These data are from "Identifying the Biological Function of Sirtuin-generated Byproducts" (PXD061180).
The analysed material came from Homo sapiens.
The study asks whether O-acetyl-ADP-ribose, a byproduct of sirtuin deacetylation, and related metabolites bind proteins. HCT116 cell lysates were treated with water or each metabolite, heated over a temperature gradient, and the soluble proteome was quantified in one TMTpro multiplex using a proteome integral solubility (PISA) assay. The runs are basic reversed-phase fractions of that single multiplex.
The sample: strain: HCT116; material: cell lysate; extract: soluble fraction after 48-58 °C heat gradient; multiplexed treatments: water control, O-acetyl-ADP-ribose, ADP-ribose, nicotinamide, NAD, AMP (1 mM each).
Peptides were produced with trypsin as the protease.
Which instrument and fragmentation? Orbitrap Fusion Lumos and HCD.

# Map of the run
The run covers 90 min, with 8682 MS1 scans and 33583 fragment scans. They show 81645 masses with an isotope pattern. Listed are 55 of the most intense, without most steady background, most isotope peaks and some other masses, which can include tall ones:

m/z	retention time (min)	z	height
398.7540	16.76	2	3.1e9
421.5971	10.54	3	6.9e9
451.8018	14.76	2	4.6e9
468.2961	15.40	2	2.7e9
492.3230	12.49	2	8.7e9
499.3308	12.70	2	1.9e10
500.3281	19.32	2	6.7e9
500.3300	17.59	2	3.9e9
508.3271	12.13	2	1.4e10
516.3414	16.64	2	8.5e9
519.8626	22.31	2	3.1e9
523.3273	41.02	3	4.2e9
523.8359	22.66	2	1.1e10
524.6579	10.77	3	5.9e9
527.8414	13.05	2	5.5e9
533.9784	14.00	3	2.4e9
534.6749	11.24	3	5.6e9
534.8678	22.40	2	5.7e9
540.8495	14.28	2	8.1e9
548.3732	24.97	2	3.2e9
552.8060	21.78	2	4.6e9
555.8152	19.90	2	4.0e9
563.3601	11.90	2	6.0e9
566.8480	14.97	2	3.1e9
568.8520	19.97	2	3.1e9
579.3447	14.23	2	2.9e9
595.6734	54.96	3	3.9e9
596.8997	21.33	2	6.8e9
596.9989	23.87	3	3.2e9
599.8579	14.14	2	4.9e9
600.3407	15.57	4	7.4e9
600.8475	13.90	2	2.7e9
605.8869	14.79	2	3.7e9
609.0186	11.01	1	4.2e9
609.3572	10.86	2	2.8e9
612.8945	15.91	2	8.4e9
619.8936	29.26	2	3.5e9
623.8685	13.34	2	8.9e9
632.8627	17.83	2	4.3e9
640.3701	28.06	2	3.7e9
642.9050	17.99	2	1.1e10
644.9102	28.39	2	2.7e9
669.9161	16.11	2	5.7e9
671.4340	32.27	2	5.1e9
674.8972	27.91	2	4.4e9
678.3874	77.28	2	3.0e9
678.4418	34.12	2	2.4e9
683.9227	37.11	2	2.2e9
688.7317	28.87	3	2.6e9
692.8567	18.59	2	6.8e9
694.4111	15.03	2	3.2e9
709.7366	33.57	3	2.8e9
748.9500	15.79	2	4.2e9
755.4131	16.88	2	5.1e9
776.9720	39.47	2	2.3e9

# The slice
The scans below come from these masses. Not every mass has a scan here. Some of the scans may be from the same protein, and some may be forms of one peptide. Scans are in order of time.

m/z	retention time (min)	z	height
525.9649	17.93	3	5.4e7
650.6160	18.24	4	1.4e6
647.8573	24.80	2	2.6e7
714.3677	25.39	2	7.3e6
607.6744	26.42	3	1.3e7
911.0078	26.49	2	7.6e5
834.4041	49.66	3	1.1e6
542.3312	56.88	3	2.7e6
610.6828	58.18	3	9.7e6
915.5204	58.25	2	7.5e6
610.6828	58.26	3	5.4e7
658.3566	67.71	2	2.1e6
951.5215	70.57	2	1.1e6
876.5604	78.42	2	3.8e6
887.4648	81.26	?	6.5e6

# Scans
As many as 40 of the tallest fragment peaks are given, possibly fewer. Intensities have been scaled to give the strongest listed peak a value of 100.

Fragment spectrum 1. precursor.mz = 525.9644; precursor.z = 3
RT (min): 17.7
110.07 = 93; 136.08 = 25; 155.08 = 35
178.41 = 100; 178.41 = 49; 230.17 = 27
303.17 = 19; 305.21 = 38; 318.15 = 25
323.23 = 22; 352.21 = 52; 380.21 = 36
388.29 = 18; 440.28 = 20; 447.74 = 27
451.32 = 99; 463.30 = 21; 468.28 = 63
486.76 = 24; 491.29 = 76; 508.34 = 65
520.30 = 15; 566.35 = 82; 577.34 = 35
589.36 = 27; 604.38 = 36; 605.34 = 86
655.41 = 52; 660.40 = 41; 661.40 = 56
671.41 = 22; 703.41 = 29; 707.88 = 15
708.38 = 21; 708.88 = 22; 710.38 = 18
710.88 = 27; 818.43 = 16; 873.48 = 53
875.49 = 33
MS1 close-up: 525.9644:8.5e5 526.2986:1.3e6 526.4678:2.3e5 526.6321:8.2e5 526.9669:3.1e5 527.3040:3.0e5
Putative IDs:
1. (tmtpro)-WIGPDHDK(tmtpro) [high]
What each peak is: y1 +K(tmtpro) at 451.32, y2 +D at 566.35, y3 +H at 703.41, y3²⁺ at 352.21, y4 +D at 818.43, y6²⁺ +GP at 486.76, b1 +(tmtpro)-W at 491.29, b2 +I at 604.38, b3 +G at 661.40, b5 +PD at 873.48, a1 at 463.30, int. GP at 155.08, immonium H at 110.07, cleaved tag at 305.21

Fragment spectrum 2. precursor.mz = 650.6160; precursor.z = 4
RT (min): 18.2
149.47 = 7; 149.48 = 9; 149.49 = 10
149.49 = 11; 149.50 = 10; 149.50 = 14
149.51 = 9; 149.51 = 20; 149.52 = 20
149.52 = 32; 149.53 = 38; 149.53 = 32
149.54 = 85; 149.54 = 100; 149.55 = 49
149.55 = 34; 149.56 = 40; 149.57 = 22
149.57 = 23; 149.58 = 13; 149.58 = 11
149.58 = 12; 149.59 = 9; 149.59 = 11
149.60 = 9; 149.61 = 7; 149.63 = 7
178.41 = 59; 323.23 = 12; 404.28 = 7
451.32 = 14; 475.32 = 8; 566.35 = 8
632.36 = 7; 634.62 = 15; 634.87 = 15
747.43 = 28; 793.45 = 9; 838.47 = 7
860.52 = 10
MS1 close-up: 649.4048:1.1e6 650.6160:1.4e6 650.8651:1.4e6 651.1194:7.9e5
Putative IDs:
1. (tmtpro)-VAASNIVQM(ox)K(tmtpro)DDHDK(tmtpro) [fairly high]
What each peak is: y1 +K(tmtpro) at 451.32, y2 +D at 566.35, b1 +(tmtpro)-V at 404.28, b2 +A at 475.32, b5 +ASN at 747.43, b6 +I at 860.52, precursor-CH4SO⁴⁺ at 634.62, precursor-CH4SO⁴⁺+i at 634.87

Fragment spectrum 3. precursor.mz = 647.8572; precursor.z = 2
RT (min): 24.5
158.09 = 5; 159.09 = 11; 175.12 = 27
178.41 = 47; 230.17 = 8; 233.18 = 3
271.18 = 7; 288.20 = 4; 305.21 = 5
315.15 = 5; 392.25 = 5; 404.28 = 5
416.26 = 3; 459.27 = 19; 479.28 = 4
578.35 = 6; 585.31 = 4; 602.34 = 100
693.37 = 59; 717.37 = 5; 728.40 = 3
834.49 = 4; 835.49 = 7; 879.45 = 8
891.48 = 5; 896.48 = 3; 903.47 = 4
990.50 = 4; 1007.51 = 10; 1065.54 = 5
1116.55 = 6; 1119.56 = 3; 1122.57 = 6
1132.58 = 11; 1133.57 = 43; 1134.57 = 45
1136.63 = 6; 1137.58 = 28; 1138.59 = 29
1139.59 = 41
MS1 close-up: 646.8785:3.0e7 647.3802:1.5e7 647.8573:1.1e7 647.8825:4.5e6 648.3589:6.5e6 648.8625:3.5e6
Putative IDs:
1. (tmtpro)-SSVDWQIR [high]
What each peak is: y1 +R at 175.12, y2 +I at 288.20, y3 +Q at 416.26, y4 +W at 602.34, y5 +D at 717.37, y7 +SV at 903.47, b1 +(tmtpro)-S at 392.25, b2 +S at 479.28, b3 +V at 578.35, b4 +D at 693.37, b5 +W at 879.45, b6 +Q at 1007.51, y1-NH3 at 158.09, y2-NH3 at 271.18, y4-NH3 at 585.31, int. WQ at 315.15, immonium W at 159.09, cleaved tag at 305.21

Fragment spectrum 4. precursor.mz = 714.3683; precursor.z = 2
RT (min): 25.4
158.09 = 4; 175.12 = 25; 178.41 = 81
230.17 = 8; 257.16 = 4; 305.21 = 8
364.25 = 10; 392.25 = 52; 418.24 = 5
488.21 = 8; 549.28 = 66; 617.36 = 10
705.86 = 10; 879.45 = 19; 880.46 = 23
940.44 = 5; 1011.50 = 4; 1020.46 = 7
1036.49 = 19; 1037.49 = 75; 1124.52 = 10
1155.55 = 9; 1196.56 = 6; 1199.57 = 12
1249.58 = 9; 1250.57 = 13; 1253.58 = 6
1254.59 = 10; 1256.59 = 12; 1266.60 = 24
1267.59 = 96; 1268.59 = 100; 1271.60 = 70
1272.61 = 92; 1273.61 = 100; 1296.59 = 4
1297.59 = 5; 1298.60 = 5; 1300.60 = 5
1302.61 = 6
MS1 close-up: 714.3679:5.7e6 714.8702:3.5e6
Putative IDs:
1. (tmtpro)-SPGAFDMSGVR [high]
What each peak is: y1 +R at 175.12, y4 +SGV at 418.24, y5 +M at 549.28, y10 at 1036.49, b1 +(tmtpro)-S at 392.25, b4 +PGA at 617.36, b6 +FD at 879.45, y1-NH3 at 158.09, y2-NH3 at 257.16, a1 at 364.25, int. PGAFD at 488.21, cleaved tag at 305.21

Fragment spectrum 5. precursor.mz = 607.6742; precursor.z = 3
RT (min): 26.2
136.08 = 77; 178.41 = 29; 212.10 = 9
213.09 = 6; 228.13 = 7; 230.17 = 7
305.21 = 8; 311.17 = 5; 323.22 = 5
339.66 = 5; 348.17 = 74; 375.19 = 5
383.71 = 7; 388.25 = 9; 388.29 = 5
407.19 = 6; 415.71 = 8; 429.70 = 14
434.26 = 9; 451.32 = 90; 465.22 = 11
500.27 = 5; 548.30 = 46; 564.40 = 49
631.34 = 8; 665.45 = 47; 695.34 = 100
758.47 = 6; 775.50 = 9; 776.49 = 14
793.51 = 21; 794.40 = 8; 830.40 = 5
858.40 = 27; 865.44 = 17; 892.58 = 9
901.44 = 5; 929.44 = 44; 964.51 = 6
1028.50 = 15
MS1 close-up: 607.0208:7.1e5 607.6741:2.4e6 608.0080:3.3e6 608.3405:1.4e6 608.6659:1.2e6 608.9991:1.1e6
Putative IDs:
1. (tmtpro)-ENM(ox)YAVQTLK(tmtpro) [high]
What each peak is: y1 +K(tmtpro) at 451.32, y2 +L at 564.40, y3 +T at 665.45, y4 +Q at 793.51, y5 +V at 892.58, b1 +(tmtpro)-E at 434.26, b2 +N at 548.30, b3 +M(ox) at 695.34, b4 +Y at 858.40, b5 +A at 929.44, b6 +V at 1028.50, y4-H2O at 775.50, y4-NH3 at 776.49, y4-H2O²⁺ at 388.25, b3-CH4SO at 631.34, b4-CH4SO at 794.40, b5-CH4SO at 865.44, b6-CH4SO at 964.51, a4 at 830.40, a5 at 901.44, int. VQ at 228.13, immonium Y at 136.08, cleaved tag at 305.21

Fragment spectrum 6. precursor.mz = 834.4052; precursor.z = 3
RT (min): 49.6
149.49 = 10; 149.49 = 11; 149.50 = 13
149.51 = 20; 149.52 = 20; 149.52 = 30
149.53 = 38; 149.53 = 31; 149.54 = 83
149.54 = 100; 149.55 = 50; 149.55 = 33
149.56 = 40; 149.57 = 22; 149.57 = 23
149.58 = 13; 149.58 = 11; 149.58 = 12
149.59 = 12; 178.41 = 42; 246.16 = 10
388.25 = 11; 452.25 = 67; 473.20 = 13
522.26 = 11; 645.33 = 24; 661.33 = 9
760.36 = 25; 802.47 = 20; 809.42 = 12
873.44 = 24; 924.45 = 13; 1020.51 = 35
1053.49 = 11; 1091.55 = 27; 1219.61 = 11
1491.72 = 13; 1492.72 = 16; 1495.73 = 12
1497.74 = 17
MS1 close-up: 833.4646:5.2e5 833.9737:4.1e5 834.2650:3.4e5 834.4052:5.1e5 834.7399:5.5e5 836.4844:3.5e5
Putative IDs:
1. (tmtpro)-M(ox)PPYDEQTQAFIDAAQEAR [high]
What each peak is: y2 +AR at 246.16, y6 at 645.33, y7 +D at 760.36, y8 +I at 873.44, y9 +F at 1020.51, y10 +A at 1091.55, y11 +Q at 1219.61, b1 +(tmtpro)-M(ox) at 452.25, b4 +PPY at 809.42, b5 +D at 924.45, b6 +E at 1053.49, int. PPYD at 473.20

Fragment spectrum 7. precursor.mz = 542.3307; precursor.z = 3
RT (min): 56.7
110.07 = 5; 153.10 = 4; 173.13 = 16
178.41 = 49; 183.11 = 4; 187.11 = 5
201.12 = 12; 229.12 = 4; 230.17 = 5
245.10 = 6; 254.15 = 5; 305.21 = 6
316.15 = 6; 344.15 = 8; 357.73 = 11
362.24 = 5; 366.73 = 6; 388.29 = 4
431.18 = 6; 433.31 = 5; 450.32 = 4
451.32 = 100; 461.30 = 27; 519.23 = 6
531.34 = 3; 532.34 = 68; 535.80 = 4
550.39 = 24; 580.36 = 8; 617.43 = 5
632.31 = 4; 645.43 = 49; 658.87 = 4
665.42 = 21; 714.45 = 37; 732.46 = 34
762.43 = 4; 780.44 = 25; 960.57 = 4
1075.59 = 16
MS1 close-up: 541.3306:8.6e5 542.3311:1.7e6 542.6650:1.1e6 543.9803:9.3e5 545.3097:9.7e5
Putative IDs:
1. (tmtpro)-GVALSLDDVK(tmtpro) [high]
What each peak is: y1 +K(tmtpro) at 451.32, y2 +V at 550.39, y3 +D at 665.42, y4 +D at 780.44, b1 +(tmtpro)-G at 362.24, b2 +V at 461.30, b3 +A at 532.34, b4 +L at 645.43, b5 +S at 732.46, b7 +LD at 960.57, b8 +D at 1075.59, y4-H2O at 762.43, b5-H2O at 714.45, a2 at 433.31, a4 at 617.43, int. LS-CO at 173.13, int. LS-H2O at 183.11, int. LS at 201.12, int. LD at 229.12, int. SLD at 316.15, int. LDD at 344.15, int. SLDD at 431.18, cleaved tag at 305.21

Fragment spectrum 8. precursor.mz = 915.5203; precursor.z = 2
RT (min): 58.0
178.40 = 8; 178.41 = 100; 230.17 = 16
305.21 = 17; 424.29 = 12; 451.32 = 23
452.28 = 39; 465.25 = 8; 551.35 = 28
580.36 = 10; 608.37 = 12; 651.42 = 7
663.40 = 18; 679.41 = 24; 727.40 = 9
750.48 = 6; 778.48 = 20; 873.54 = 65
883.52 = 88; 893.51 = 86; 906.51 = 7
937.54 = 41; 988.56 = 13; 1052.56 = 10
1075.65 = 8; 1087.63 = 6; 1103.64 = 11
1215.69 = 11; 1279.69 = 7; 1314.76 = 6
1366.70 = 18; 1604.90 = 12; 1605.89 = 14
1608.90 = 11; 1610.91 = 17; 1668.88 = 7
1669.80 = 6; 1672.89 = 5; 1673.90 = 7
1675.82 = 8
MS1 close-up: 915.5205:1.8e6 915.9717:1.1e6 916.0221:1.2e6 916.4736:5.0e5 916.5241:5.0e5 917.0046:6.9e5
Putative IDs:
1. (tmtpro)-FVGAVDPIM(ox)EK(tmtpro) [high]
What each peak is: y1 +K(tmtpro) at 451.32, y2 +E at 580.36, y3 +M(ox) at 727.40, y5 +PI at 937.54, y6 +D at 1052.56, y9 +GAV at 1279.69, b1 +(tmtpro)-F at 452.28, b2 +V at 551.35, b3 +G at 608.37, b4 +A at 679.41, b5 +V at 778.48, b6 +D at 893.51, b8 +PI at 1103.64, y3-CH4SO at 663.40, y5-CH4SO at 873.54, y6-CH4SO at 988.56, y7-CH4SO at 1087.63, y9-CH4SO at 1215.69, y10-CH4SO at 1314.76, a1 at 424.29, a4 at 651.42, a5 at 750.48, a8 at 1075.65, precursor-CH4SO²⁺ at 883.52, precursor-H2O²⁺ at 906.51, cleaved tag at 305.21

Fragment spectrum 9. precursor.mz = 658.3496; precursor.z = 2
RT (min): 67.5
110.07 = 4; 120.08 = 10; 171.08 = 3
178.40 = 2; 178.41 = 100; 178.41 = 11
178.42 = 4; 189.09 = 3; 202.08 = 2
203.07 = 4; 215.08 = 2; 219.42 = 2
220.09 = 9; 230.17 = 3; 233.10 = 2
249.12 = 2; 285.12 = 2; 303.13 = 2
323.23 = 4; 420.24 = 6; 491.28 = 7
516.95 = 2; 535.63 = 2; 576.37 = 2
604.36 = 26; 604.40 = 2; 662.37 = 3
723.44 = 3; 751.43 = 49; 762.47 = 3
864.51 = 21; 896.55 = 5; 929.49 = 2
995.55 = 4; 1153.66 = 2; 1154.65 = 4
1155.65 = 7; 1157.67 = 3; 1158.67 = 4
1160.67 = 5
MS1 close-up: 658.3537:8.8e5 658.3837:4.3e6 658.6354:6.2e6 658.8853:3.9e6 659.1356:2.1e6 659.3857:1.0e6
Putative IDs:
1. (tmtpro)-DAIFIMTSN [high]
What each peak is: y2 +SN at 220.09, b1 +(tmtpro)-D at 420.24, b2 +A at 491.28, b3 +I at 604.36, b4 +F at 751.43, b5 +I at 864.51, b6 +M at 995.55, y2-H2O at 202.08, y2-NH3 at 203.07, y3-H2O at 303.13, a3 at 576.37, a4 at 723.44, int. TS-H2O at 171.08, int. TS at 189.09, int. MT-H2O at 215.08, int. MT at 233.10, immonium F at 120.08

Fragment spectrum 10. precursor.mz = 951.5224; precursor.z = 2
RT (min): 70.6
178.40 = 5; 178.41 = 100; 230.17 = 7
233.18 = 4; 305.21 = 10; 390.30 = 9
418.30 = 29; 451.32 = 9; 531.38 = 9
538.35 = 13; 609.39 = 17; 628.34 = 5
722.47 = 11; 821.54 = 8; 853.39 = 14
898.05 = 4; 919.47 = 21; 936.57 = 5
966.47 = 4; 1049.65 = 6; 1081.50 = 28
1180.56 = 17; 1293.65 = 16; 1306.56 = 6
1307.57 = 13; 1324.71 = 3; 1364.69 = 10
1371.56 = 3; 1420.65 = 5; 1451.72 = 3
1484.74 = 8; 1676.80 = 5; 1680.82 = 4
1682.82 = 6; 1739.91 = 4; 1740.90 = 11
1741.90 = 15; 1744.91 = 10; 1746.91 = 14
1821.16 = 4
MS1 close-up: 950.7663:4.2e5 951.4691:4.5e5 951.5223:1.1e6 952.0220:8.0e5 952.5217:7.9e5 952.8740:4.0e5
Putative IDs:
1. (tmtpro)-IC(cam)C(cam)DLDVLASK(tmtpro) [high]
What each peak is: y1 +K(tmtpro) at 451.32, y2 +S at 538.35, y3 +A at 609.39, y4 +L at 722.47, y5 +V at 821.54, y6 +D at 936.57, y7 +L at 1049.65, y9 +C(cam)D at 1324.71, y10 +C(cam) at 1484.74, b1 +(tmtpro)-I at 418.30, b4 +C(cam)C(cam)D at 853.39, b5 +L at 966.47, b6 +D at 1081.50, b7 +V at 1180.56, b8 +L at 1293.65, b9 +A at 1364.69, b10 +S at 1451.72, a1 at 390.30, cleaved tag at 305.21

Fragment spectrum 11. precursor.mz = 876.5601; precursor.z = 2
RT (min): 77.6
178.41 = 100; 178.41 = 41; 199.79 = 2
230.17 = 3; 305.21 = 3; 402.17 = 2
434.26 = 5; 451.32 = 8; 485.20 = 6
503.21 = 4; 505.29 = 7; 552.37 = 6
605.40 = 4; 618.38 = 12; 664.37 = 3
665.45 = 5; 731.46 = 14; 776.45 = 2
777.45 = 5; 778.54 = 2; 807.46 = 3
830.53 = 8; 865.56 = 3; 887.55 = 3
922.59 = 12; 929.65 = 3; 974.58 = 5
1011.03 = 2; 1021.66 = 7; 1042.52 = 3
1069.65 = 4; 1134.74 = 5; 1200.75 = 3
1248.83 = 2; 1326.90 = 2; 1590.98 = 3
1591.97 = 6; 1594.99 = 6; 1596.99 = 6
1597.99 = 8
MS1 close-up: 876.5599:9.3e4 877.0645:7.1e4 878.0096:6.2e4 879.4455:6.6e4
Putative IDs:
1. (tmtpro)-EAIIVGSIITK(tmtpro) [high]
What each peak is: y1 +K(tmtpro) at 451.32, y2 +T at 552.37, y3 +I at 665.45, y4 +I at 778.54, y5 +S at 865.56, y6 +G at 922.59, y7 +V at 1021.66, y8 +I at 1134.74, b1 +(tmtpro)-E at 434.26, b2 +A at 505.29, b3 +I at 618.38, b4 +I at 731.46, b5 +V at 830.53, b6 +G at 887.55, b7 +S at 974.58, b9 +II at 1200.75, b8-H2O at 1069.65, cleaved tag at 305.21

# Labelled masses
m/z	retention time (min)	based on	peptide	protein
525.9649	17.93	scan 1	(tmtpro)-WIGPDHDK(tmtpro)	PRKCSH
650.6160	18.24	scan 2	(tmtpro)-VAASNIVQM(ox)K(tmtpro)DDHDK(tmtpro)	PSMB2
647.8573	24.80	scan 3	(tmtpro)-SSVDWQIR	ASL
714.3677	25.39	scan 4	(tmtpro)-SPGAFDMSGVR	EPN1
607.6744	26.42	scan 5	(tmtpro)-ENM(ox)YAVQTLK(tmtpro)	EPN1
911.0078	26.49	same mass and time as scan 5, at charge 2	(tmtpro)-ENM(ox)YAVQTLK(tmtpro)	EPN1
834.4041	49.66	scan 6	(tmtpro)-M(ox)PPYDEQTQAFIDAAQEAR	PRKCSH
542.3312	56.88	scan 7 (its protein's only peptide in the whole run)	(tmtpro)-GVALSLDDVK(tmtpro)	ASIC1 (rests on one peptide)
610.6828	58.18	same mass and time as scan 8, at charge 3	(tmtpro)-FVGAVDPIM(ox)EK(tmtpro)	ASL
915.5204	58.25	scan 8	(tmtpro)-FVGAVDPIM(ox)EK(tmtpro)	ASL
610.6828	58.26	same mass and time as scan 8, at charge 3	(tmtpro)-FVGAVDPIM(ox)EK(tmtpro)	ASL
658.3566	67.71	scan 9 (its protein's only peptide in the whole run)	(tmtpro)-DAIFIMTSN	CLPB (or a close relative) (rests on one peptide)
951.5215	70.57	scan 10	(tmtpro)-IC(cam)C(cam)DLDVLASK(tmtpro)	PCCB
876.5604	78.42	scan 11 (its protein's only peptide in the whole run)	(tmtpro)-EAIIVGSIITK(tmtpro)	BYSL (rests on one peptide)
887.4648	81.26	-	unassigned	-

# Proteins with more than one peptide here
- Scans 1 and 6: 2 peptides of Glucosidase 2 subunit beta (PRKCSH, P14314). These scans cover residues 356-374 and 452-459 of its 528 residues.
- Scans 3 and 8: 2 peptides of Argininosuccinate lyase (ASL, P04424). These scans cover residues 13-23 and 446-453 of its 464 residues.
- Scans 4 and 5: 2 peptides of Epsin-1 (EPN1, Q9Y6I3). These scans cover residues 98-107 and 435-445 of its 576 residues.